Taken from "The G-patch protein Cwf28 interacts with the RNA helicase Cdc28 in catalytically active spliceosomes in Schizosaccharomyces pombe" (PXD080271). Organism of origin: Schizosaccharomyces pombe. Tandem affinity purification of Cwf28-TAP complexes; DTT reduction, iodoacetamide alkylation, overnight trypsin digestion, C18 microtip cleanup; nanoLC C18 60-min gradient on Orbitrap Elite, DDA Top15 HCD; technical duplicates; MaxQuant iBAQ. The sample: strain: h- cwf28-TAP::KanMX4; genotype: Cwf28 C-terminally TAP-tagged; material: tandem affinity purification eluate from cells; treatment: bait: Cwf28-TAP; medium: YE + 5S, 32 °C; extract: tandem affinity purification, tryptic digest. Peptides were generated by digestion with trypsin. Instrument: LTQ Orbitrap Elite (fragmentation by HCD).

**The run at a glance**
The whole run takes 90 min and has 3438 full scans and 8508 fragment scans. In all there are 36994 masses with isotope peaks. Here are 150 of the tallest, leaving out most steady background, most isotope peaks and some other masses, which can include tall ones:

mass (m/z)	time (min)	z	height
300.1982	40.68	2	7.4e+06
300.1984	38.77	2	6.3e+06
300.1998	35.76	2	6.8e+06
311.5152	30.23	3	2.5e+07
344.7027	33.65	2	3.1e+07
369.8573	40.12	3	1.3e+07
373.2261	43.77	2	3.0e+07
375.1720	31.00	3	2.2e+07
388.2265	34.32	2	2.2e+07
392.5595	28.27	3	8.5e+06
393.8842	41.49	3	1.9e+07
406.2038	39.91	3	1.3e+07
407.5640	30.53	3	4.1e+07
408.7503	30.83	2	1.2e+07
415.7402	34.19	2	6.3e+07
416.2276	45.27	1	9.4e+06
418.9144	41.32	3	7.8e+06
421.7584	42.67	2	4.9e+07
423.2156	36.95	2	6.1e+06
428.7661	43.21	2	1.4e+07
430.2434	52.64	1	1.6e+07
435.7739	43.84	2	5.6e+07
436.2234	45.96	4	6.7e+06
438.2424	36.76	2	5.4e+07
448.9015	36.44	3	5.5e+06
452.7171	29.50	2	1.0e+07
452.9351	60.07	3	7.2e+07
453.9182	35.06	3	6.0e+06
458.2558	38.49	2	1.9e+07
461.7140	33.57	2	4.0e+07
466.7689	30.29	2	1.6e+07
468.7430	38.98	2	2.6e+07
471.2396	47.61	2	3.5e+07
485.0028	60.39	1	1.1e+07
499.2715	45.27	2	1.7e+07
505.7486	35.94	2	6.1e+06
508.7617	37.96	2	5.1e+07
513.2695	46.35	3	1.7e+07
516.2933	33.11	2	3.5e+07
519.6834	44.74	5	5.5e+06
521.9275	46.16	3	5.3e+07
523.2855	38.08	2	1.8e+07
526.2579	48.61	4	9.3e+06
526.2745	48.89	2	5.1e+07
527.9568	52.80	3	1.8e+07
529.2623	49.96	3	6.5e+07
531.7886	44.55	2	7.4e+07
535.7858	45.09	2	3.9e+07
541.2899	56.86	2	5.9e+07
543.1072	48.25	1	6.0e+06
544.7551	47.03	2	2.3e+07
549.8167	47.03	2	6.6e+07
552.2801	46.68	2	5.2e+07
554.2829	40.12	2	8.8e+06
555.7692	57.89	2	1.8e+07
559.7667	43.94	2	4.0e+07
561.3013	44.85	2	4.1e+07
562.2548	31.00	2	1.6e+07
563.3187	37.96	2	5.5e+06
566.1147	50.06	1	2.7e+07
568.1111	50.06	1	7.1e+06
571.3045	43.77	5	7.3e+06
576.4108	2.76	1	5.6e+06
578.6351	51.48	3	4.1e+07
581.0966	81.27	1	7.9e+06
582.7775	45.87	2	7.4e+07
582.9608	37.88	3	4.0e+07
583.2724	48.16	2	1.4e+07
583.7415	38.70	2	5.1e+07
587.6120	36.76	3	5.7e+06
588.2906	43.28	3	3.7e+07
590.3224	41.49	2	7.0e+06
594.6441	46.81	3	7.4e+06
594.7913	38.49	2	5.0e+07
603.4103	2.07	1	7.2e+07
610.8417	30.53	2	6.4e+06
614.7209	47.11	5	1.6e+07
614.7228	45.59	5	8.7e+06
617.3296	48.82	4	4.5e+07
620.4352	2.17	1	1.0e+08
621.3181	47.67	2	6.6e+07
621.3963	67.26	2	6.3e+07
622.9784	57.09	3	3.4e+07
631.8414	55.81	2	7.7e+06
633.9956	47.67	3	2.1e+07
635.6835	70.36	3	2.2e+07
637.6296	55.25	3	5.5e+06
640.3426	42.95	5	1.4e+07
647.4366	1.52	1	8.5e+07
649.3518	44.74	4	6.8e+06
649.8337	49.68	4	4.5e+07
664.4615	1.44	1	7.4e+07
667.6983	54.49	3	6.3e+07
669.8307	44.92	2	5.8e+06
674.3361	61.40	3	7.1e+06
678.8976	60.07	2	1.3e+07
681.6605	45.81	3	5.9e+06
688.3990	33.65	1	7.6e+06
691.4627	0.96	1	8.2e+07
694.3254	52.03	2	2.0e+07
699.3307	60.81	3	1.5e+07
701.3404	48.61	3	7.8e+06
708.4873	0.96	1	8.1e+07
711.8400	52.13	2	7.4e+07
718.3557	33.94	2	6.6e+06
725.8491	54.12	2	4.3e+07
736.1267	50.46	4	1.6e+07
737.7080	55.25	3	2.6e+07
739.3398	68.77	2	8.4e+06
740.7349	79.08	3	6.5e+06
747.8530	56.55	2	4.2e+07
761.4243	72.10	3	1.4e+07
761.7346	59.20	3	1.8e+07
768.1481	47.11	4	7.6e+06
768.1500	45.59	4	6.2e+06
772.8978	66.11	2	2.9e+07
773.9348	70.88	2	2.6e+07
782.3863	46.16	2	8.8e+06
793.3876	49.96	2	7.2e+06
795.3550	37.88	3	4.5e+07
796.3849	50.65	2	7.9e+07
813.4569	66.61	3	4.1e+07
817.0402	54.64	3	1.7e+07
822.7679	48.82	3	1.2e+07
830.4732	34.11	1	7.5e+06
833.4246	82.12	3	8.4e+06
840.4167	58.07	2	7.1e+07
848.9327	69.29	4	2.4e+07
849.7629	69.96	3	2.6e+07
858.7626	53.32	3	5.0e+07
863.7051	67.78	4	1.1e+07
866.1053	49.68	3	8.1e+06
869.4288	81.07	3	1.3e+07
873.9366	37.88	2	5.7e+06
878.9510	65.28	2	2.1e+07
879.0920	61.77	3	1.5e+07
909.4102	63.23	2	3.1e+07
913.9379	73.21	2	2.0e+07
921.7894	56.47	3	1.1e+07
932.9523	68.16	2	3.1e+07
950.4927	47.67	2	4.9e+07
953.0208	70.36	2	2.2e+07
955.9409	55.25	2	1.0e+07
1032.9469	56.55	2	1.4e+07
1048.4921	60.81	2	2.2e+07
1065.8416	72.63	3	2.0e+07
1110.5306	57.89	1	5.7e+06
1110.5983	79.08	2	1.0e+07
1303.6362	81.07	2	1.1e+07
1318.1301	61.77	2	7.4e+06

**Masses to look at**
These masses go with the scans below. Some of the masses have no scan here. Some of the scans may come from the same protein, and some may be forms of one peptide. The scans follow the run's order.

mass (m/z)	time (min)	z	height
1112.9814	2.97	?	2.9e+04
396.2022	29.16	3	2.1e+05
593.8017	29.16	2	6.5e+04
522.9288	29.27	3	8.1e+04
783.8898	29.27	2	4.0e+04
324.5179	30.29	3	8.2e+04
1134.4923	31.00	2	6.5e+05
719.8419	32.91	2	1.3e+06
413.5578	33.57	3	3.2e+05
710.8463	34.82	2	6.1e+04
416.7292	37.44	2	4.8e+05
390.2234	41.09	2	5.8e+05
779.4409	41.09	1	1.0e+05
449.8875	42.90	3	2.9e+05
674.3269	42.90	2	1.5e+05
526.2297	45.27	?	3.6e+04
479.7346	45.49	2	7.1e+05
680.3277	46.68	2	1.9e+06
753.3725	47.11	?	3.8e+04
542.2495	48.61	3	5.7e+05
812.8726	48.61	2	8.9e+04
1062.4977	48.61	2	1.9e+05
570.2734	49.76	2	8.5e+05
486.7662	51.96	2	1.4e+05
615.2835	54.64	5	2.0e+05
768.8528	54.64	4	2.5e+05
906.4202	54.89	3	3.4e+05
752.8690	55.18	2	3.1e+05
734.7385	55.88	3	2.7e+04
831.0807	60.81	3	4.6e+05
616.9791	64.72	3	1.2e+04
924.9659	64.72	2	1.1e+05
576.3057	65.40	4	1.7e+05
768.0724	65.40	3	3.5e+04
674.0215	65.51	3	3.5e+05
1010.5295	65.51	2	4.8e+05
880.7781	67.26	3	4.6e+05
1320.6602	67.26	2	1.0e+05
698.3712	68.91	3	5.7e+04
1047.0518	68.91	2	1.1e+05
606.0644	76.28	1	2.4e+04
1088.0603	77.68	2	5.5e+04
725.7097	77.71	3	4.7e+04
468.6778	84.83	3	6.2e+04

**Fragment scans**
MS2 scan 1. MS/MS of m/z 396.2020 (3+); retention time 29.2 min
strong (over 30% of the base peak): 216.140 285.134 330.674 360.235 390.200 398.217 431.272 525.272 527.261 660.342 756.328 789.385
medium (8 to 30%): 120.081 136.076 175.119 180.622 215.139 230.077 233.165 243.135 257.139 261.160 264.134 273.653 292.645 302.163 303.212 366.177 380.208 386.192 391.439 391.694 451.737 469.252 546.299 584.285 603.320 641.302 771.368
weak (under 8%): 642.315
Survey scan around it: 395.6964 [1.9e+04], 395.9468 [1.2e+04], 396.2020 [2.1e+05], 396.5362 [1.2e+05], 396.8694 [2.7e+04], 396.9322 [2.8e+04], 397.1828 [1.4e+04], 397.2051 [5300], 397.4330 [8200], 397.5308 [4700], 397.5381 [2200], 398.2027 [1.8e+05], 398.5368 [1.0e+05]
Identified fragments:
175.119: y1 +R
303.212: y2 +K
360.235: y3 +G
180.622: y3++
431.272: y4 +A
216.140: y4++
546.299: y5 +D
273.653: y5++
603.320: y6 +G
302.163: y6++
660.342: y7 +G
330.674: y7++
789.385: y8 +E
451.737: y9++ +I
525.272: y10++ +F
285.134: b2 +HF
398.217: b3 +I
527.261: b4 +E
264.134: b4++
584.285: b5 +G
292.645: b5++
641.302: b6 +G
756.328: b7 +D
771.368: y8-H2O
386.192: y8-H2O++
380.208: b3-H2O
257.139: a2
390.200: precursor-H2O+++
215.139: int(IE-CO)
230.077: int(GGD)
233.165: int(FI-CO)
243.135: int(IE)
261.160: int(FI)
120.081: immonium F
Top candidate: HFIEGGDAGKR (high, 99%)
Protein: Large ribosomal subunit protein uL30C (rpl701, O60143) (or a close relative)

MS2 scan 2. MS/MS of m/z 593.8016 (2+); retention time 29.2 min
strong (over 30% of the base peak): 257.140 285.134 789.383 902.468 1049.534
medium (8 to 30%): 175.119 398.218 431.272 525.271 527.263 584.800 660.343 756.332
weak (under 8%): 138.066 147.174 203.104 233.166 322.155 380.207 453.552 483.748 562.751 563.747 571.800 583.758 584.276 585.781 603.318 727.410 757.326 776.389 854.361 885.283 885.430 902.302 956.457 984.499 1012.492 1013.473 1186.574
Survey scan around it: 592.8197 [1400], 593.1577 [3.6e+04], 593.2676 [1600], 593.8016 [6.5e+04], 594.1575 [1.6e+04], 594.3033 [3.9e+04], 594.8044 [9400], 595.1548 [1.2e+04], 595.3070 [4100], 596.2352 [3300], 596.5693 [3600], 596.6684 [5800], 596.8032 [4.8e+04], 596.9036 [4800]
The same neutral mass as scan 1, in a different charge state and at about the same time. Recurring here: scan 1's b5, b7, y1, y4, y6, y7, y8 and y10++.
Identified fragments:
175.119: y1 +R
431.272: y4 +AGK
603.318: y6 +GD
660.343: y7 +G
789.383: y8 +E
902.468: y9 +I
1049.534: y10 +F
525.271: y10++
285.134: b2 +HF
398.218: b3 +I
527.263: b4 +E
584.276: b5 +G
756.332: b7 +GD
1012.492: b10 +AGK
885.430: y9-NH3
380.207: b3-H2O
257.140: a2
584.800: precursor-H2O++
Top candidate: HFIEGGDAGKR (high, 99%)
Protein: Large ribosomal subunit protein uL30C (rpl701, O60143) (or a close relative)

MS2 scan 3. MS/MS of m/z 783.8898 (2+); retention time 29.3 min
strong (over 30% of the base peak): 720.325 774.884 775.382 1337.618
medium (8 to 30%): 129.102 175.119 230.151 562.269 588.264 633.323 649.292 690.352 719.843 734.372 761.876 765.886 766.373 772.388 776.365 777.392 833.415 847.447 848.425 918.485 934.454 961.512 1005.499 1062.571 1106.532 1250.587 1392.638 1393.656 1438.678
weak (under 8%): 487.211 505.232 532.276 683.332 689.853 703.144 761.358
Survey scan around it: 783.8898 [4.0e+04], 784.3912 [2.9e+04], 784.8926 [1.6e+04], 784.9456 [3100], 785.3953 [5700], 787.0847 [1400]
Identified fragments:
175.119: y1 +R
505.232: y4 +SQD
562.269: y5 +G
649.292: y6 +S
720.325: y7 +A
833.415: y8 +L
934.454: y9 +T
1005.499: y10 +A
1106.532: y11 +T
1250.587: y13 +GS
1337.618: y14 +S
1438.678: y15 +T
719.843: y15++
230.151: b2 +KT
633.323: b7
734.372: b8 +T
847.447: b9 +L
918.485: b10 +A
1392.638: b15
774.884: precursor-H2O++
775.382: precursor-NH3++
Top candidate: KTSGSTATLASGSQDR (high, 99%)
Protein: Elongator complex protein 2 (elp2, O94533)

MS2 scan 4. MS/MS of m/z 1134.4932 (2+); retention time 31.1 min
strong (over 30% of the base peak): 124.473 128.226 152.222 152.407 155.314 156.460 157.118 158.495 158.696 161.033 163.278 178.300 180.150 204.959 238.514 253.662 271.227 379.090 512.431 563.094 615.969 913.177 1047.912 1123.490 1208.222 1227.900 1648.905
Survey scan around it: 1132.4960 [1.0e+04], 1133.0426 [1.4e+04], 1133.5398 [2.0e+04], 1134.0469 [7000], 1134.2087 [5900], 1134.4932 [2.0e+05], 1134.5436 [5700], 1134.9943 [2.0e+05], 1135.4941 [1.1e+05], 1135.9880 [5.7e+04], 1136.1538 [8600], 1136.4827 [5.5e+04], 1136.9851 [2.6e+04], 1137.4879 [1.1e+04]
Identified fragments: none made
Top candidate: no confident match

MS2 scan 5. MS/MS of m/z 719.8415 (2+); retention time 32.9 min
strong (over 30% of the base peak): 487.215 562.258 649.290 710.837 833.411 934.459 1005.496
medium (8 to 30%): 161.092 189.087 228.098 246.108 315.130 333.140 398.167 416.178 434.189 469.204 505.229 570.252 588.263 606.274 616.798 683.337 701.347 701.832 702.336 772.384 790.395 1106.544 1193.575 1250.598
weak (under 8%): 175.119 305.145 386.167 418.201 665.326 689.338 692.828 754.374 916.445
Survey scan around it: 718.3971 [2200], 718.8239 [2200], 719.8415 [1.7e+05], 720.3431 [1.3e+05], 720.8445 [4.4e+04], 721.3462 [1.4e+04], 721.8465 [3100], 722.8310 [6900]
Against scan 3, the neutral mass is about 128.10 Da lighter. Shared peaks include scan 3's y1, y5, y6, y8, y10, y11 and y13. Moved by the same mass: that scan's b7 to 505.229 (b6 here), b8 to 606.274 (b7 here), b10 to 790.395 (b9 here).
Identified fragments:
175.119: y1 +R
418.201: y3 +QD
562.258: y5 +GS
649.290: y6 +S
833.411: y8 +LA
1005.496: y10 +AT
1106.544: y11 +T
1193.575: y12 +S
1250.598: y13 +G
189.087: b2 +TS
246.108: b3 +G
333.140: b4 +S
434.189: b5 +T
505.229: b6 +A
606.274: b7 +T
790.395: b9 +LA
616.798: y13-H2O++
228.098: b3-H2O
315.130: b4-H2O
416.178: b5-H2O
487.215: b6-H2O
588.263: b7-H2O
701.347: b8-H2O
772.384: b9-H2O
916.445: b11-H2O
161.092: a2
305.145: a4
710.837: precursor-H2O++
Top candidate: TSGSTATLASGSQDR (high, 99%)
Protein: Elongator complex protein 2 (elp2, O94533)

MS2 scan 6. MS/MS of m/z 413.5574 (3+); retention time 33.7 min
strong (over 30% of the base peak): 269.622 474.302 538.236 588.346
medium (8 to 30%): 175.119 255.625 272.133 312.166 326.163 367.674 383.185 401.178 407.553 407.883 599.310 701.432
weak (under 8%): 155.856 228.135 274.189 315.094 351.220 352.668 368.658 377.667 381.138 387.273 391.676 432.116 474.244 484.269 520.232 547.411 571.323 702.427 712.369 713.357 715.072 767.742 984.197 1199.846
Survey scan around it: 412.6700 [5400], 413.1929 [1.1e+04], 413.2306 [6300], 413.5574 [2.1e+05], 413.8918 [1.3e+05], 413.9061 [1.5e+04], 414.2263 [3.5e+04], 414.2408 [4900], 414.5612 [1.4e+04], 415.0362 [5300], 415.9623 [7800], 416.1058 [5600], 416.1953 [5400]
Identified fragments:
175.119: y1 +R
274.189: y2 +V
387.273: y3 +L
474.302: y4 +S
588.346: y5 +N
701.432: y6 +I
351.220: y6++
484.269: y8++ +EH
272.133: b2 +RD
401.178: b3 +E
538.236: b4 +H
269.622: b4++
326.163: b5++ +I
383.185: b6++ +N
571.323: y5-NH3
407.553: precursor-H2O+++
407.883: precursor-NH3+++
228.135: int(IN)
Top candidate: RDEHINSLVR (high, 99%)
Protein: Large ribosomal subunit protein uL30C (rpl701, O60143)

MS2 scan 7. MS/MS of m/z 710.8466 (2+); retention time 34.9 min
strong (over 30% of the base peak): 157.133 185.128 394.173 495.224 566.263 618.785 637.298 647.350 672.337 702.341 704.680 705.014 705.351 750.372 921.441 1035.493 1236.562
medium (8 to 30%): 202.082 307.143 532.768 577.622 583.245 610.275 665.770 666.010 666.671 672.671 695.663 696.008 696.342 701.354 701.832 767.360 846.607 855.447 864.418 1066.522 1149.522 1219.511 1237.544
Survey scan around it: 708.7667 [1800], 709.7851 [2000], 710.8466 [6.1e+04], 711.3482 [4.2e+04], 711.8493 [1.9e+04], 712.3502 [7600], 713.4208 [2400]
Identified fragments:
307.143: y2 +C[+57.0215]K
394.173: y3 +S
495.224: y4 +T
566.263: y5 +A
637.298: y6 +A
750.372: y7 +I
864.418: y8 +N
921.441: y9 +G
1035.493: y10 +N
1149.522: y11 +N
1236.562: y12 +S
618.785: y12++
185.128: b2 +AI
855.447: b9
610.275: y12-NH3++
767.360: b8-NH3
157.133: a2
701.832: precursor-H2O++
702.341: precursor-NH3++
202.082: int(SN)
Top candidate: AISNNGNIAATSC[+57.0215]K (high, 99%)
Protein: Elongator complex protein 2 (elp2, O94533)

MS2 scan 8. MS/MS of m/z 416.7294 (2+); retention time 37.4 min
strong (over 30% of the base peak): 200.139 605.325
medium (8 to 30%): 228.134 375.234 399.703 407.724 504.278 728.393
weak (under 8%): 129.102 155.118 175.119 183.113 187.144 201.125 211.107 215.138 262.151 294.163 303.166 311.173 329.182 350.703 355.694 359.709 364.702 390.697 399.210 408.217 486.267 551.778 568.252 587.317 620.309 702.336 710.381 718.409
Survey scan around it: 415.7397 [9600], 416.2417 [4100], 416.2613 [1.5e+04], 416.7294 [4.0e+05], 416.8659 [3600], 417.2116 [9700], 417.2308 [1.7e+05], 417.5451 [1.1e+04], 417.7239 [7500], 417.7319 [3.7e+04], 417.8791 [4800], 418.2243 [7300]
Identified fragments:
175.119: y1 +R
262.151: y2 +S
375.234: y3 +I
504.278: y4 +E
605.325: y5 +T
303.166: y5++
718.409: y6 +L
359.709: y6++
228.134: b2 +NL
329.182: b3 +T
486.267: y4-H2O
587.317: y5-H2O
294.163: y5-H2O++
350.703: y6-H2O++
211.107: b2-NH3
311.173: b3-H2O
200.139: a2
407.724: precursor-H2O++
408.217: precursor-NH3++
183.113: int(IS-H2O)
187.144: int(LT-CO)
201.125: int(IS)
215.138: int(LT)
Top candidate: NLTEISR (high, 99%)
Protein: Elongator complex protein 2 (elp2, O94533)

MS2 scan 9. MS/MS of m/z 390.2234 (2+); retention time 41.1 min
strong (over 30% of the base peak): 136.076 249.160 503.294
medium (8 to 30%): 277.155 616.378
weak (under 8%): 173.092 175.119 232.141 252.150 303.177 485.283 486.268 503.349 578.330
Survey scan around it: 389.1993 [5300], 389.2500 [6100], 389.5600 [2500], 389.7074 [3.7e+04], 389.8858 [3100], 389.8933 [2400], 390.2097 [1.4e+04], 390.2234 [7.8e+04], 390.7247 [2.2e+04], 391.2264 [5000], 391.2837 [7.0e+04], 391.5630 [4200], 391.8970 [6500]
Identified fragments:
175.119: y1 +R
232.141: y2 +G
303.177: y3 +A
503.294: y5 +LS
252.150: y5++
616.378: y6 +I
277.155: b2 +YI
485.283: y5-H2O
486.268: y5-NH3
249.160: a2
136.076: immonium Y
Top candidate: YILSAGR (high, 99%)
Protein: Elongator complex protein 2 (elp2, O94533)

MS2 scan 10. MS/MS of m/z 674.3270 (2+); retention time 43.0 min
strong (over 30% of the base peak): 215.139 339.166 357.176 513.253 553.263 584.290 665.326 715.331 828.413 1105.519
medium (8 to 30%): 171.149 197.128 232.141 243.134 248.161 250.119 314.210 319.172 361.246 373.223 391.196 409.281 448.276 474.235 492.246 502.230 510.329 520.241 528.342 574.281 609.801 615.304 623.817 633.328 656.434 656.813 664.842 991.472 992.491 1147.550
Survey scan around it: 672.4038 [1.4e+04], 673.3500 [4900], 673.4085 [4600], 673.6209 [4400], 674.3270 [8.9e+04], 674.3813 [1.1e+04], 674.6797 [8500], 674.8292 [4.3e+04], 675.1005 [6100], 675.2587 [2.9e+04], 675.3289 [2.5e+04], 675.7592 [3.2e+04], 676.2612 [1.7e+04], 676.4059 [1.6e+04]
Identified fragments:
232.141: y2 +GR
319.172: y3 +S
513.253: y5 +GH
584.290: y6 +A
715.331: y7 +M
828.413: y8 +L
991.472: y9 +Y
1105.519: y10 +N
553.263: y10++
609.801: y11++ +I
243.134: b2 +EI
357.176: b3 +N
520.241: b4 +Y
633.328: b5 +L
339.166: b3-H2O
502.230: b4-H2O
215.139: a2
492.246: a4
665.326: precursor-H2O++
391.196: int(INY)
Top candidate: EINYLMAGHSGR (high, 99%)
Protein: Elongator complex protein 2 (elp2, O94533)

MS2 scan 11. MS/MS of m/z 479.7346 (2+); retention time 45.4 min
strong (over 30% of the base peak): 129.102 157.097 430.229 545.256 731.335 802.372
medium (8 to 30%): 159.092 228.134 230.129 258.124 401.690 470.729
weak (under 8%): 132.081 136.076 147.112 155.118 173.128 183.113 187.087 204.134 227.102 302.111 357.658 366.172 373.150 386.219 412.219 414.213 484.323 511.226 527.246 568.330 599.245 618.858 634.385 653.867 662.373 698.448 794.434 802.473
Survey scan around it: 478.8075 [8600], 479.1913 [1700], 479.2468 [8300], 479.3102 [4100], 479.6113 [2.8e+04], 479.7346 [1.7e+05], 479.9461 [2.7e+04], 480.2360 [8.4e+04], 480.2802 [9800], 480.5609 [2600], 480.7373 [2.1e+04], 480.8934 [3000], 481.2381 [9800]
Identified fragments:
147.112: y1 +K
204.134: y2 +G
430.229: y4 +PE
545.256: y5 +D
731.335: y6 +W
366.172: y6++
802.372: y7 +A
401.690: y7++
157.097: b2 +GV
228.134: b3 +A
414.213: b4 +W
412.219: y4-H2O
527.246: y5-H2O
357.658: y6-NH3++
511.226: b5-H2O
129.102: a2
386.219: a4
470.729: precursor-H2O++
227.102: int(PE)
230.129: int(AW-CO)
258.124: int(AW)
302.111: int(WD)
373.150: int(AWD)
159.092: immonium W
Top candidate: GVAWDPEGK (high, 99%)
Protein: Elongator complex protein 2 (elp2, O94533)

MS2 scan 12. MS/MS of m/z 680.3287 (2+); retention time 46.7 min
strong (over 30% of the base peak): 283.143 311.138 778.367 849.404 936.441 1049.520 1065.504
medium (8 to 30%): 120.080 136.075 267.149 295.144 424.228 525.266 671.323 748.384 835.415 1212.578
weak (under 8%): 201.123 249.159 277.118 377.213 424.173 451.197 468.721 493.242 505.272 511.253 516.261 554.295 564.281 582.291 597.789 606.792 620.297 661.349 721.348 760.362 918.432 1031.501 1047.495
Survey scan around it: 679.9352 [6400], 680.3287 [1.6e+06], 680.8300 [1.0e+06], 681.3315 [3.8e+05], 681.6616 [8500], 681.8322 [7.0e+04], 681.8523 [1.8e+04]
Identified fragments:
377.213: y3 +TTR
505.272: y4 +Q
620.297: y5 +D
721.348: y6 +T
778.367: y7 +G
849.404: y8 +A
936.441: y9 +S
468.721: y9++
1049.520: y10 +L
525.266: y10++
1212.578: y11 +Y
606.792: y11++
311.138: b2 +FY
424.228: b3 +L
511.253: b4 +S
582.291: b5 +A
760.362: y7-H2O
918.432: y9-H2O
1031.501: y10-H2O
516.261: y10-H2O++
597.789: y11-H2O++
493.242: b4-H2O
564.281: b5-H2O
283.143: a2
554.295: a5
671.323: precursor-H2O++
201.123: int(LS)
120.080: immonium F
136.075: immonium Y
Top candidate: FYLSAGTDQTTR (high, 99%)
Protein: Elongator complex protein 2 (elp2, O94533)
Probably co-isolated: FFETSSGNELTK, charge 2, m/z 680.33; its peaks: b2 295.144, y6 661.349, y7 748.384, y8 835.415, y10 1065.504

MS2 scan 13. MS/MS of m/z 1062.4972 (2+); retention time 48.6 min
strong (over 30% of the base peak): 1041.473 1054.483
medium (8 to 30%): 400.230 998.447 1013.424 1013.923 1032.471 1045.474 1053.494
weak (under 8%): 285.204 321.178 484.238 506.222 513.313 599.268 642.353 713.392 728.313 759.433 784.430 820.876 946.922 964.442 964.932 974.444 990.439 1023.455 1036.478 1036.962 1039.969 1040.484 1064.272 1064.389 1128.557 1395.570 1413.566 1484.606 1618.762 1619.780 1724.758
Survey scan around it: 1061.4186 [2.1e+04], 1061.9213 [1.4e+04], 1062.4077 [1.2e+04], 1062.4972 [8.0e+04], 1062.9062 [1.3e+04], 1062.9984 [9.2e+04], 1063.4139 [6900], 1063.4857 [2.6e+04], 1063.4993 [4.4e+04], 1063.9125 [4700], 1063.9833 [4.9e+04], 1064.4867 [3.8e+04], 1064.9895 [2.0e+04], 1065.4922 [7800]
Identified fragments: none made
Top candidate: none found

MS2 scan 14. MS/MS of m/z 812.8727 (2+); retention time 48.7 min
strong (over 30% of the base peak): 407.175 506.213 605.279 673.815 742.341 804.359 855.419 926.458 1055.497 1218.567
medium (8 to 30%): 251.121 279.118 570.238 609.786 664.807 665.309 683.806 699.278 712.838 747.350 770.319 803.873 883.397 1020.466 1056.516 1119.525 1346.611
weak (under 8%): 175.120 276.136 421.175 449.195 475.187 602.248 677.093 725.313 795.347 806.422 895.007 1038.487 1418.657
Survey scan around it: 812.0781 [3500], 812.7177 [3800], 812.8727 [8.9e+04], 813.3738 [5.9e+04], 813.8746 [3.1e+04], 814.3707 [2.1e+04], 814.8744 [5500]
Identified fragments:
175.120: y1 +R
449.195: y3 +C[+57.0215]N
506.213: y4 +G
605.279: y5 +V
742.341: y6 +H
855.419: y7 +L
926.458: y8 +A
1055.497: y9 +E
1218.567: y10 +Y
609.786: y10++
1346.611: y11 +Q
673.815: y11++
747.350: y12++ +F
279.118: b2 +MF
407.175: b3 +Q
570.238: b4 +Y
699.278: b5 +E
770.319: b6 +A
883.397: b7 +L
1020.466: b8 +H
1119.525: b9 +V
725.313: y6-NH3
1038.487: y9-NH3
664.807: y11-H2O++
665.309: y11-NH3++
251.121: a2
803.873: precursor-H2O++
804.359: precursor-NH3++
276.136: int(FQ)
Top candidate: MFQYEALHVGC[+57.0215]NR (high, 99%)
Protein: Elongator complex protein 2 (elp2, O94533)

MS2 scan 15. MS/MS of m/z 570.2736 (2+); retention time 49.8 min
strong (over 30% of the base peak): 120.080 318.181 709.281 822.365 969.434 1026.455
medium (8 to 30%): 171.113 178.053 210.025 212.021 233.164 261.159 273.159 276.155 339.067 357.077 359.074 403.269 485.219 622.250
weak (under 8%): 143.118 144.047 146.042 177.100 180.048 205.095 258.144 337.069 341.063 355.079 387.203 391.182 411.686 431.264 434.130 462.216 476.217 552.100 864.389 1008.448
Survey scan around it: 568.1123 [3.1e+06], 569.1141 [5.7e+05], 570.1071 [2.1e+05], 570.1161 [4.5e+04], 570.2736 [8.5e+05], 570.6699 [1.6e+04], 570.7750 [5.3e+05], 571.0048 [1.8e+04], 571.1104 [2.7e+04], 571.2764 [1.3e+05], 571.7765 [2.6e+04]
Identified fragments:
276.155: y2 +EK
391.182: y3 +D
462.216: y4 +A
622.250: y5 +C[+57.0215]
709.281: y6 +S
822.365: y7 +L
411.686: y7++
969.434: y8 +F
485.219: y8++
1026.455: y9 +G
171.113: b2 +IG
318.181: b3 +F
431.264: b4 +L
864.389: b8
258.144: y2-H2O
476.217: y8-H2O++
1008.448: y9-H2O
143.118: a2
403.269: a4
177.100: int(GF-CO)
205.095: int(GF)
233.164: int(FL-CO)
261.159: int(FL)
434.130: int(SC[+57.0215]AD)
120.080: immonium F
Top candidate: IGFLSC[+57.0215]ADEK (high, 99%)
Protein: Elongator complex protein 2 (elp2, O94533)

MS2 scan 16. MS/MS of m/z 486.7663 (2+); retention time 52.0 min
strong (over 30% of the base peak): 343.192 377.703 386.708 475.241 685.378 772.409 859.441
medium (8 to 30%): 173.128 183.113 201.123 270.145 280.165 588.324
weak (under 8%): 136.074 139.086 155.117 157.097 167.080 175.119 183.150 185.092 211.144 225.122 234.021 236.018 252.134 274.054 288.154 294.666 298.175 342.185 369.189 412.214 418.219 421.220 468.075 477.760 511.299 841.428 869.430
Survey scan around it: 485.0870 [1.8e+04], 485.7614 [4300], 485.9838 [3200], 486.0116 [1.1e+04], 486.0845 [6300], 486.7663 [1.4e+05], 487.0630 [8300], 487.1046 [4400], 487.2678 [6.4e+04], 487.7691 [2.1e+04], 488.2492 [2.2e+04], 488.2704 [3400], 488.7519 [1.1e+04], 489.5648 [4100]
Identified fragments:
175.119: y1 +R
418.219: y3 +GW
475.241: y4 +G
588.324: y5 +L
294.666: y5++
685.378: y6 +P
343.192: y6++
772.409: y7 +S
386.708: y7++
859.441: y8 +S
201.123: b2 +LS
288.154: b3 +S
377.703: y7-H2O++
841.428: y8-H2O
421.220: y8-H2O++
183.113: b2-H2O
270.145: b3-H2O
173.128: a2
477.760: precursor-H2O++
157.097: int(SP-CO)
167.080: int(SP-H2O)
183.150: int(PL-CO)
185.092: int(SP)
211.144: int(PL)
280.165: int(SPL-H2O)
298.175: int(SPL)
Top candidate: LSSPLGGWR (high, 99%)
Protein: Large ribosomal subunit protein uL30C (rpl701, O60143) (or a close relative)

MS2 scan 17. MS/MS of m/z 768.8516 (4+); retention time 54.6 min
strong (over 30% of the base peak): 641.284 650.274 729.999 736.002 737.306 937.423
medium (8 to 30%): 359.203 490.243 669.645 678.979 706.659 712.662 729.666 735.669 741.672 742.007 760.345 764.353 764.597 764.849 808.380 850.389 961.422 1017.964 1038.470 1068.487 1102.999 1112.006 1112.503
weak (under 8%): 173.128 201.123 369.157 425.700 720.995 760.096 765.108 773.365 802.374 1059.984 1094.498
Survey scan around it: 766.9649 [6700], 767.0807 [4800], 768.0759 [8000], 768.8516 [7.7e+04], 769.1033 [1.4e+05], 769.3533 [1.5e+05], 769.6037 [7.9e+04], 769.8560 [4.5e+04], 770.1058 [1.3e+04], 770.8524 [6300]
Identified fragments:
359.203: y3 +PSR
490.243: y4 +M
650.274: y5 +C[+57.0215]
737.306: y6 +S
369.157: y6++
850.389: y7 +I
425.700: y7++
937.423: y8 +S
1038.470: y9 +T
961.422: b16++
641.284: b16+++
1017.964: b17++ +L
678.979: b17+++
1068.487: b18++ +T
712.662: b18+++
1112.006: b19++ +S
741.672: b19+++
808.380: b21+++ +IS
1059.984: b18-NH3++
1102.999: b19-H2O++
764.353: precursor-H2O++++
764.597: precursor-NH3++++
173.128: int(SI-CO)
201.123: int(SI)
742.007: b19+++ iso1
764.849: precursor-NH3++++ iso1
1112.503: b19++ iso1
Top candidate: DNAWHEMARPQIHGYDLTSISC[+57.0215]MPSR (fairly high, 90%)
Protein: Elongator complex protein 2 (elp2, O94533)

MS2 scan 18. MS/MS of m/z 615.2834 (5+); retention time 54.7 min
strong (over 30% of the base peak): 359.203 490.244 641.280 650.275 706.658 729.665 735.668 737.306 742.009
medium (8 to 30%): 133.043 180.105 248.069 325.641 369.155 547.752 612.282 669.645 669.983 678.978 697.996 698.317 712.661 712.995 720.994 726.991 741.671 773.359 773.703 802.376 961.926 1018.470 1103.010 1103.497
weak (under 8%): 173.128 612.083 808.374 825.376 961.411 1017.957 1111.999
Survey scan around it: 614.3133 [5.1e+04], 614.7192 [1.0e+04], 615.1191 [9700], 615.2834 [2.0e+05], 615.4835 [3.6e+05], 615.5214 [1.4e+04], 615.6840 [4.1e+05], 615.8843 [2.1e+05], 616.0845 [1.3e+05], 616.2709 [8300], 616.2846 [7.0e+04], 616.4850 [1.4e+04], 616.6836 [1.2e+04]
The same neutral mass as scan 17, in a different charge state and at about the same time. The peaks in common include that scan's b19++, b19+++, b21+++, y3, y4, y5, y6 and y6++.
Identified fragments:
359.203: y3 +PSR
180.105: y3++
490.244: y4 +M
650.275: y5 +C[+57.0215]
325.641: y5++
737.306: y6 +S
369.155: y6++
961.411: b16++
641.280: b16+++
1017.957: b17++ +L
678.978: b17+++
712.661: b18+++ +T
1111.999: b19++ +S
741.671: b19+++
808.374: b21+++ +IS
1103.010: b19-H2O++
1103.497: b19-NH3++
248.069: int(SC[+57.0215])
133.043: immonium C(cam)
712.995: b18+++ iso1
742.009: b19+++ iso1
Top candidate: DNAWHEMARPQIHGYDLTSISC[+57.0215]MPSR (fairly high, 90%)
Protein: Elongator complex protein 2 (elp2, O94533)

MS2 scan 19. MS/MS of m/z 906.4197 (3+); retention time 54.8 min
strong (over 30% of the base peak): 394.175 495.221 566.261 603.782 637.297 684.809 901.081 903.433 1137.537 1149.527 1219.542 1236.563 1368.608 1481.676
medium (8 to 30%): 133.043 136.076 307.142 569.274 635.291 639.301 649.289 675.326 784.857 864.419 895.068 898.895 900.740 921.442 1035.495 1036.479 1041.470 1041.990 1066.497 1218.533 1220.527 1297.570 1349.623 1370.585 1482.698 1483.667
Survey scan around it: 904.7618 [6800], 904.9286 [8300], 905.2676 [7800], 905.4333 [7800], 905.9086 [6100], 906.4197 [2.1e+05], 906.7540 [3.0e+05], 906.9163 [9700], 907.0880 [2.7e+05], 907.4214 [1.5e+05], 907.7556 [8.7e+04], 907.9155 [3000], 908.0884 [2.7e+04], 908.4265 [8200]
Against scan 7, this peptide measures about 1296.56 Da heavier. Recurring here: scan 7's y4, y5, y6, y8, y9, y10, y11 and y12. Moved by the same mass: scan 7's b2 to 1481.676 (b13 here).
Identified fragments:
307.142: y2 +C[+57.0215]K
394.175: y3 +S
495.221: y4 +T
566.261: y5 +A
637.297: y6 +A
864.419: y8 +NI
921.442: y9 +G
1035.495: y10 +N
1149.527: y11 +N
1236.563: y12 +S
1349.623: y13 +I
675.326: b6
903.433: b8 +EV
1066.497: b9 +Y
1137.537: b10 +A
569.274: b10++
1297.570: b11 +C[+57.0215]
649.289: b11++
1368.608: b12 +A
684.809: b12++
1481.676: b13 +I
784.857: b14++ +S
898.895: b16++ +NN
1218.533: y12-H2O
1219.542: y12-NH3
1220.527: y23-NH3++
900.740: precursor-NH3+++
133.043: immonium C(cam)
136.076: immonium Y
901.081: precursor-NH3+++ iso1
Top candidate: LFGHGYEVYAC[+57.0215]AISNNGNIAATSC[+57.0215]K (high, 99%)
Protein: Elongator complex protein 2 (elp2, O94533)

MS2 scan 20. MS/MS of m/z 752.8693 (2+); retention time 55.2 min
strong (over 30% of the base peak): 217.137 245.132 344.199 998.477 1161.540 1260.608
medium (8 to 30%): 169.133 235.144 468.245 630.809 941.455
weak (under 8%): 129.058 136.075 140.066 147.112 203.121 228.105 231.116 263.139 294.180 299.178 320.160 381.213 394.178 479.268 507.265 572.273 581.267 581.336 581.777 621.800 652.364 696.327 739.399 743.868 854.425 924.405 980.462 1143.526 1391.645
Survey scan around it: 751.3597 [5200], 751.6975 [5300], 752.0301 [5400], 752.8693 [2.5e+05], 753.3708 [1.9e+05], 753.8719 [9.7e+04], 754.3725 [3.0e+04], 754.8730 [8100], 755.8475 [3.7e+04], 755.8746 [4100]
Identified fragments:
147.112: y1 +K
294.180: y2 +F
381.213: y3 +S
468.245: y4 +S
652.364: y6 +AI
739.399: y7 +S
854.425: y8 +D
941.455: y9 +S
998.477: y10 +G
1161.540: y11 +Y
1260.608: y12 +V
630.809: y12++
1391.645: y13 +M
696.327: y13++
245.132: b2 +IM
344.199: b3 +V
507.265: b4 +Y
924.405: b9
980.462: y10-H2O
1143.526: y11-H2O
572.273: y11-H2O++
621.800: y12-H2O++
217.137: a2
479.268: a4
743.868: precursor-H2O++
203.121: int(MV-CO)
231.116: int(MV)
235.144: int(VY-CO)
263.139: int(VY)
320.160: int(VYG)
394.178: int(MVY)
136.075: immonium Y
Top candidate: IMVYGSDSAISSFK (high, 99%)
Protein: Elongator complex protein 2 (elp2, O94533)

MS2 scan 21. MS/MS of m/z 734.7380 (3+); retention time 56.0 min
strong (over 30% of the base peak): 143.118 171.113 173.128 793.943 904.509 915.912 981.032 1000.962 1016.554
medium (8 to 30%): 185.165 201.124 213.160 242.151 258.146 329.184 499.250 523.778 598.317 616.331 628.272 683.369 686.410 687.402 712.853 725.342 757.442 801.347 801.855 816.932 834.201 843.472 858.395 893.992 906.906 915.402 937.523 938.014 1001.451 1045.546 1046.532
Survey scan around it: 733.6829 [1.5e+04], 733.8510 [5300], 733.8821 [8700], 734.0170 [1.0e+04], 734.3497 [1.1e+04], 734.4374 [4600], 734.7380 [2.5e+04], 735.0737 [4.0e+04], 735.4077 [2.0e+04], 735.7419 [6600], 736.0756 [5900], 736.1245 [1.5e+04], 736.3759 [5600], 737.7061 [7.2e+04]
Identified fragments:
686.410: y6
757.442: y7 +A
904.509: y8 +F
793.943: y14++
843.472: y15++ +V
893.992: y16++ +T
937.523: y17++ +S
981.032: y18++ +S
1016.554: y19++ +A
171.113: b2 +AV
242.151: b3 +A
329.184: b4 +S
616.331: b7 +STV
499.250: b6-H2O
598.317: b7-H2O
143.118: a2
173.128: int(TV-CO)
201.124: int(TV)
258.146: int(KE)
683.369: int(PSKEQI)
Top candidate: AVASSTVPSKEQIFAPESLLK (fairly high, 90%)
Protein: Large ribosomal subunit protein uL30C (rpl701, O60143)

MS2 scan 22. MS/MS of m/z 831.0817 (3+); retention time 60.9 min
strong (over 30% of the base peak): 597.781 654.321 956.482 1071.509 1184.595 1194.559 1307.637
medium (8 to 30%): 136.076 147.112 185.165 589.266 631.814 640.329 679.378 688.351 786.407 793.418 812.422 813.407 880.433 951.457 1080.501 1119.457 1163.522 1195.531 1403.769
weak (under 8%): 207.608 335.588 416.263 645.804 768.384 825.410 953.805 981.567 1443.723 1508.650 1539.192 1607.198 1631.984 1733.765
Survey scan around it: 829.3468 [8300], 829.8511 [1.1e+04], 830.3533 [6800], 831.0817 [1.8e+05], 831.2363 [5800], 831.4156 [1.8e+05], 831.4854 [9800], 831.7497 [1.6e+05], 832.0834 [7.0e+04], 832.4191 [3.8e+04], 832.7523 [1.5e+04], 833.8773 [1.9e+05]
Identified fragments:
147.112: y1 +K
679.378: y6
793.418: y7 +N
956.482: y8 +Y
1071.509: y9 +D
1184.595: y10 +L
880.433: b7
1080.501: b9 +AE
1194.559: b10 +N
597.781: b10++
1307.637: b11 +L
654.321: b11++
768.384: b13++ +LD
640.329: y11-H2O++
589.266: b10-NH3++
645.804: b11-NH3++
185.165: a2
825.410: precursor-NH3+++
136.076: immonium Y
Top candidate: LVC[+57.0215]LHEQAENLLDYNNFASIK (high, 99%)
Protein: Elongator complex protein 2 (elp2, O94533)

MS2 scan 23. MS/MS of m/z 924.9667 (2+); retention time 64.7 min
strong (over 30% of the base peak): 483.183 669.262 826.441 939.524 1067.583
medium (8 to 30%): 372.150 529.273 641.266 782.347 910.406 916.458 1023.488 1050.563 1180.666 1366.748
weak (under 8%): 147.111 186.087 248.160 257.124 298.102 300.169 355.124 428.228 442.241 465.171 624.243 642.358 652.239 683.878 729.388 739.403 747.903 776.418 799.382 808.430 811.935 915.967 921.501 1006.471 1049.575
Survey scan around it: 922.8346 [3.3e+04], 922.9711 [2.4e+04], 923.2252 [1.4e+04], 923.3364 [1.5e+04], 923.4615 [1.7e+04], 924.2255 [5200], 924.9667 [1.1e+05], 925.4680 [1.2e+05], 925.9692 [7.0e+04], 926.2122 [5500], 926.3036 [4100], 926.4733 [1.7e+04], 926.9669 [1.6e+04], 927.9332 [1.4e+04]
Identified fragments:
147.111: y1 +K
248.160: y2 +T
442.241: y4 +GH
529.273: y5 +S
642.358: y6 +I
729.388: y7 +S
826.441: y8 +P
939.524: y9 +L
1067.583: y10 +Q
1180.666: y11 +L
1366.748: y12 +W
683.878: y12++
747.903: y13++ +Q
776.418: y14++ +G
811.935: y15++ +A
298.102: b3 +[-17.0265]-QDA
355.124: b4 +G
483.183: b5 +Q
669.262: b6 +W
782.347: b7 +L
910.406: b8 +Q
1023.488: b9 +L
808.430: y8-H2O
1049.575: y10-H2O
1050.563: y10-NH3
465.171: b5-H2O
652.239: b6-NH3
1006.471: b9-NH3
641.266: a6
915.967: precursor-H2O++
916.458: precursor-NH3++
186.087: int(GQ)
257.124: int(AGQ)
300.169: int(WL)
372.150: int(DAGQ)
428.228: int(QWL)
Top candidate: [-17.0265]-QDAGQWLQLPSISGHTK (high, 99%)
Protein: Elongator complex protein 2 (elp2, O94533)

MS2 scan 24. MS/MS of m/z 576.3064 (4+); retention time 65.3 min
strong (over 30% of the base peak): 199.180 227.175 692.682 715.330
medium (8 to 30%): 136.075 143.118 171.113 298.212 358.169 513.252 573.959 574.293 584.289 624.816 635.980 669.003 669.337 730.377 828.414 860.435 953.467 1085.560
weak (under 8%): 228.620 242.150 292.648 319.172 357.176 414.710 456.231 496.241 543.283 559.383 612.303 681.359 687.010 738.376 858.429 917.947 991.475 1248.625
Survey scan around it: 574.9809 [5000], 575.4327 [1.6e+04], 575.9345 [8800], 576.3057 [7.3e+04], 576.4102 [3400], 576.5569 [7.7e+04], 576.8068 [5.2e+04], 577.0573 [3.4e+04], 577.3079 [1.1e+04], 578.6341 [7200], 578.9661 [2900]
Against scan 10, the neutral mass is about 954.56 Da heavier. The peaks in common include scan 10's y3, y5, y6, y7, y8 and y9.
Identified fragments:
319.172: y3 +SGR
456.231: y4 +H
228.620: y4++
513.252: y5 +G
584.289: y6 +A
292.648: y6++
715.330: y7 +M
358.169: y7++
828.414: y8 +L
414.710: y8++
991.475: y9 +Y
496.241: y9++
738.376: y13++
860.435: y15++ +PF
573.959: y15+++
917.947: y16++ +D
612.303: y16+++
953.467: y17++ +A
635.980: y17+++
669.003: y18+++ +V
692.682: y19+++ +A
730.377: y20+++ +I
227.175: b2 +LI
298.212: b3 +A
199.180: a2
143.118: int(AV-CO)
171.113: int(AV)
242.150: int(AVA)
357.176: int(EIN)
136.075: immonium Y
574.293: y15+++ iso1
669.337: y18+++ iso1
Top candidate: LIAVADPFKEINYLMAGHSGR (high, 99%)
Protein: Elongator complex protein 2 (elp2, O94533)

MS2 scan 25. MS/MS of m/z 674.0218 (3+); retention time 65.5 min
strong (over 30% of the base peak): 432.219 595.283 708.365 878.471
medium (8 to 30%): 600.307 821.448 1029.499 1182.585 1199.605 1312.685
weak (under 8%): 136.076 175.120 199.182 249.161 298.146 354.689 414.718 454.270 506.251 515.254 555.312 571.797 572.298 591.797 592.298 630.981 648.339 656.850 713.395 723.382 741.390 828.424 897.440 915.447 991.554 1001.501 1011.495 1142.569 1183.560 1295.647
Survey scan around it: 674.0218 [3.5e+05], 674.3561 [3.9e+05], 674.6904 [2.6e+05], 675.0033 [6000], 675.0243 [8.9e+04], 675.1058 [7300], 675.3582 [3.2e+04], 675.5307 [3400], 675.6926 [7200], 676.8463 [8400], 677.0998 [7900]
Identified fragments:
175.120: y1 +R
432.219: y4 +GAE
595.283: y5 +Y
298.146: y5++
708.365: y6 +I
354.689: y6++
821.448: y7 +L
878.471: y8 +G
991.554: y9 +L
454.270: b5
555.312: b6 +T
741.390: b7 +W
828.424: b8 +S
915.447: b9 +S
1029.499: b10 +N
1142.569: b11 +L
1199.605: b12 +G
1312.685: b13 +L
723.382: b7-H2O
897.440: b9-H2O
1011.495: b10-H2O
1182.585: b12-NH3
1295.647: b13-NH3
713.395: a7
1001.501: a10
136.076: immonium Y
Top candidate: IPTAATWSSNLGLIYGAER (fairly high, 85%); or PITAATWSSNLGLIYGAER (very low, 15%)
The peaks leave doubt about the order of one residue pair.
Protein: Elongator complex protein 2 (elp2, O94533)

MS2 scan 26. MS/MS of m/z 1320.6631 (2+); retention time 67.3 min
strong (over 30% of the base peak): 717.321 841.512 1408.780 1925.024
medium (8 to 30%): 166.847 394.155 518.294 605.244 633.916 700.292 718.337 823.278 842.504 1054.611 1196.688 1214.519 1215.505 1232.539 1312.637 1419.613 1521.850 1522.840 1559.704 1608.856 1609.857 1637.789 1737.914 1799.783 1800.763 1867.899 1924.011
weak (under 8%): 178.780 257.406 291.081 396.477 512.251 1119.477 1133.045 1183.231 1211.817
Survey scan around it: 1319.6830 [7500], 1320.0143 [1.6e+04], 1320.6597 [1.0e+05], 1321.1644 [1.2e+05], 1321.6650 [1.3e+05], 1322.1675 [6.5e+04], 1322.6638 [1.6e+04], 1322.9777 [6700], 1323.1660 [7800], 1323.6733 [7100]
Identified fragments:
518.294: y5
841.512: y8 +PLL
1054.611: y10 +NV
1196.688: y12 +AA
1408.780: y14 +PD
1521.850: y15 +L
1737.914: y17 +ES
1924.011: y19 +GE
717.321: b6
1119.477: b10
1232.539: b11 +L
1799.783: b17
700.292: b6-NH3
1214.519: b11-H2O
1215.505: b11-NH3
1925.024: y19 iso1
Top candidate: LC[+57.0215]DTNIGEESLPDAANVPLLGLSNK (fairly high, 90%)
Protein: Elongator complex protein 2 (elp2, O94533)

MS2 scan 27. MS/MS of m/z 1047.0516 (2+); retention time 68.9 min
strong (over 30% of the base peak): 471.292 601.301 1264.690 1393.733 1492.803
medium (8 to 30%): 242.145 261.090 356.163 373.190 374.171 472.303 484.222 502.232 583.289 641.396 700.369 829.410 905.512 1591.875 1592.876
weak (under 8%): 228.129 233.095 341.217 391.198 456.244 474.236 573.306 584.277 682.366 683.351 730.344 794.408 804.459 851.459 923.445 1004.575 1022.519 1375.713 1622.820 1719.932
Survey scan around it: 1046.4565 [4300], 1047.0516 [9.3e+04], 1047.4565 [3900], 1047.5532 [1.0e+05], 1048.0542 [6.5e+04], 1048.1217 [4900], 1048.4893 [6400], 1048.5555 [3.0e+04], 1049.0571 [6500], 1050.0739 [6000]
Identified fragments:
471.292: y4
641.396: y6 +GI
804.459: y7 +Y
905.512: y8 +T
1004.575: y9 +V
1264.690: y11 +PY
1393.733: y12 +E
1492.803: y13 +V
1591.875: y14 +V
1719.932: y15 +Q
261.090: b2 +EM
374.171: b3 +L
502.232: b4 +Q
601.301: b5 +V
700.369: b6 +V
829.410: b7 +E
1622.820: b14
1375.713: y12-H2O
851.459: y15-H2O++
356.163: b3-H2O
484.222: b4-H2O
583.289: b5-H2O
584.277: b5-NH3
233.095: a2
474.236: a4
573.306: a5
341.217: int(LQV)
373.190: int(MLQ)
456.244: int(QVVE)
1592.876: y14 iso1
Top candidate: EMLQVVEPYVTYGIPNLK (high, 99%)
Protein: Large ribosomal subunit protein uL30C (rpl701, O60143)

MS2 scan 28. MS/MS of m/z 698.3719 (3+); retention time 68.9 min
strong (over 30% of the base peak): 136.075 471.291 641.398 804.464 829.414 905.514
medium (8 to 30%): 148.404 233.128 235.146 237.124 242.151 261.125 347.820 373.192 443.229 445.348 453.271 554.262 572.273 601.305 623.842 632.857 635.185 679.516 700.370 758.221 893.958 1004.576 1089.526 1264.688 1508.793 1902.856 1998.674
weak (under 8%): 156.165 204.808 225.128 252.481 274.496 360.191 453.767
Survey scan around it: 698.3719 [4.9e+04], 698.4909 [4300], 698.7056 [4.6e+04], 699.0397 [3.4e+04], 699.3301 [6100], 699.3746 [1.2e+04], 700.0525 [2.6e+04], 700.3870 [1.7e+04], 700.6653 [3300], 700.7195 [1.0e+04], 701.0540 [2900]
Same neutral mass as scan 27, at another charge and at about the same time. Recurring here: scan 27's b6, b7, y4, y6, y7, y8, y9 and y11.
Identified fragments:
471.291: y4
641.398: y6 +GI
804.464: y7 +Y
905.514: y8 +T
1004.576: y9 +V
1264.688: y11 +PY
632.857: y11++
601.305: b5
700.370: b6 +V
829.414: b7 +E
1089.526: b9 +PY
623.842: y11-H2O++
233.128: int(PY-CO)
242.151: int(LQ)
261.125: int(PY)
360.191: int(PYV)
373.192: int(MLQ)
136.075: immonium Y
Top candidate: EMLQVVEPYVTYGIPNLK (fairly high, 90%)
Protein: Large ribosomal subunit protein uL30C (rpl701, O60143)

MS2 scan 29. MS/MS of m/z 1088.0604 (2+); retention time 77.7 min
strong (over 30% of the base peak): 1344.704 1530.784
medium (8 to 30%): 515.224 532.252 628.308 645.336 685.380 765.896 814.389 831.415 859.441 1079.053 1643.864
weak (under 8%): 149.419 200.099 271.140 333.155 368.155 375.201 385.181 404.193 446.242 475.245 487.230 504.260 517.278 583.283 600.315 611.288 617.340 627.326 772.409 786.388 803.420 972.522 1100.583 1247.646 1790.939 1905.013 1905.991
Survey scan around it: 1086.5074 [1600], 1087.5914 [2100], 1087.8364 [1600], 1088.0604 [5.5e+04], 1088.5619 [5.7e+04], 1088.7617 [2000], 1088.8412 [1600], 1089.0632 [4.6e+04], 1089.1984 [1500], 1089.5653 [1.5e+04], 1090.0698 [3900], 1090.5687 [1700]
Relative to scan 16, this peptide measures about 1202.59 Da heavier. Shared peaks include that scan's y4, y6, y7 and y8. Shifted by that mass: scan 16's y5 to 1790.939 (y15 here).
Identified fragments:
475.245: y4
685.380: y6 +PL
772.409: y7 +S
859.441: y8 +S
972.522: y9 +L
1100.583: y10 +Q
1247.646: y11 +F
1344.704: y12 +P
1530.784: y13 +W
765.896: y13++
1643.864: y14 +I
1790.939: y15 +F
271.140: b3 +QAA
385.181: b4 +N
532.252: b5 +F
645.336: b6 +I
831.415: b7 +W
368.155: b4-NH3
515.224: b5-NH3
627.326: b6-H2O
628.308: b6-NH3
814.389: b7-NH3
504.260: a5
617.340: a6
803.420: a7
1079.053: precursor-H2O++
333.155: int(ANF)
375.201: int(NFI)
404.193: int(AANF)
446.242: int(ANFI)
Top candidate: QAANFIWPFQLSSPLGGWR (high, 99%)
Protein: Large ribosomal subunit protein uL30C (rpl701, O60143)

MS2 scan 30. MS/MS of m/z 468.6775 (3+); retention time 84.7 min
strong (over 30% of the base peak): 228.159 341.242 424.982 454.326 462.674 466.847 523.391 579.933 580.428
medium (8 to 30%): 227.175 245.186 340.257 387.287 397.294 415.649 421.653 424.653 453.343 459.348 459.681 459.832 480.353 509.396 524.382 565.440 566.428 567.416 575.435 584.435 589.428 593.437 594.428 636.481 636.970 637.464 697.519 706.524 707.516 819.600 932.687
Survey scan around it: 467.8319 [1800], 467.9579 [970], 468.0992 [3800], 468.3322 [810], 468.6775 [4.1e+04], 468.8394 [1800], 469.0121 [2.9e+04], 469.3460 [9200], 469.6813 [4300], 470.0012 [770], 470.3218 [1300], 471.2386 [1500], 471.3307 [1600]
Identified fragments: none made
Top candidate: unassigned

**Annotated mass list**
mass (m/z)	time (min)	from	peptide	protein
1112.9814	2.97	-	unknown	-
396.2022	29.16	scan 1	HFIEGGDAGKR	rpl701 (or a close relative)
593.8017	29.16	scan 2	HFIEGGDAGKR	rpl701 (or a close relative)
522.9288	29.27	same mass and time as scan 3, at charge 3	KTSGSTATLASGSQDR	elp2
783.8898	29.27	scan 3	KTSGSTATLASGSQDR	elp2
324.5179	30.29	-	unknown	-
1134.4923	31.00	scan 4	unknown	-
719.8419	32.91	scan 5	TSGSTATLASGSQDR	elp2
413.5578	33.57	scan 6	RDEHINSLVR	rpl701
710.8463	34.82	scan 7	AISNNGNIAATSC[+57.0215]K	elp2
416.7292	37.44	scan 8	NLTEISR	elp2
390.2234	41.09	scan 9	YILSAGR	elp2
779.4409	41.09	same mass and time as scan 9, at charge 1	YILSAGR	elp2
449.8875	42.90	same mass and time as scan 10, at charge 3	EINYLMAGHSGR	elp2
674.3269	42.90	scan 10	EINYLMAGHSGR	elp2
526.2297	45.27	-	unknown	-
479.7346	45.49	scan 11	GVAWDPEGK	elp2
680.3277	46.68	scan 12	FYLSAGTDQTTR	elp2
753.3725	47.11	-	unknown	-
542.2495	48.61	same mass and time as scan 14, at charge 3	MFQYEALHVGC[+57.0215]NR	elp2
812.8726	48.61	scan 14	MFQYEALHVGC[+57.0215]NR	elp2
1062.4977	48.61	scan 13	unknown	-
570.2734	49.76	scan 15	IGFLSC[+57.0215]ADEK	elp2
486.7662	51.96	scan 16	LSSPLGGWR	rpl701 (or a close relative)
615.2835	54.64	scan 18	DNAWHEMARPQIHGYDLTSISC[+57.0215]MPSR	elp2
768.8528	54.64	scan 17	DNAWHEMARPQIHGYDLTSISC[+57.0215]MPSR	elp2
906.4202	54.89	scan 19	LFGHGYEVYAC[+57.0215]AISNNGNIAATSC[+57.0215]K	elp2
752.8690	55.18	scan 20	IMVYGSDSAISSFK	elp2
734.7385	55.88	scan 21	AVASSTVPSKEQIFAPESLLK	rpl701
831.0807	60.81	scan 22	LVC[+57.0215]LHEQAENLLDYNNFASIK	elp2
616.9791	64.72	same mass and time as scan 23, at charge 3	[-17.0265]-QDAGQWLQLPSISGHTK	elp2
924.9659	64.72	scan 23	[-17.0265]-QDAGQWLQLPSISGHTK	elp2
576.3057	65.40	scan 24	LIAVADPFKEINYLMAGHSGR	elp2
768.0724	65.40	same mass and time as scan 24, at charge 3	LIAVADPFKEINYLMAGHSGR	elp2
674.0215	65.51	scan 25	IPTAATWSSNLGLIYGAER	elp2
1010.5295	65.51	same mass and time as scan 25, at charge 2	IPTAATWSSNLGLIYGAER	elp2
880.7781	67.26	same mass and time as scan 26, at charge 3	LC[+57.0215]DTNIGEESLPDAANVPLLGLSNK	elp2
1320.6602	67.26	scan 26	LC[+57.0215]DTNIGEESLPDAANVPLLGLSNK	elp2
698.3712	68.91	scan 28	EMLQVVEPYVTYGIPNLK	rpl701
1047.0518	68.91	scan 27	EMLQVVEPYVTYGIPNLK	rpl701
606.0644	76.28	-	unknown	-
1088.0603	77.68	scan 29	QAANFIWPFQLSSPLGGWR	rpl701
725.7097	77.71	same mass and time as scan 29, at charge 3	QAANFIWPFQLSSPLGGWR	rpl701
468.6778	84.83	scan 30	unknown	-

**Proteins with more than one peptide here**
- Scans 1, 2, 6, 16, 21, 27, 28 and 29: 6 peptides of Large ribosomal subunit protein uL30C (rpl701, O60143). These scans cover residues 2-22, 133-150, 205-223 and 229-248 of its 251 residues. 2 of the peptides could also come from a close relative.
- Scans 3, 5, 7, 8, 9, 10, 11, 12, 14, 15, 17, 18, 19, 20, 22, 23, 24, 25 and 26: 18 peptides of Elongator complex protein 2 (elp2, O94533). These scans cover residues 1-53, 132-138, 169-182, 201-216, 355-371, 375-395, 403-438, 456-480, 527-551, 592-598 and 601-621 of its 760 residues.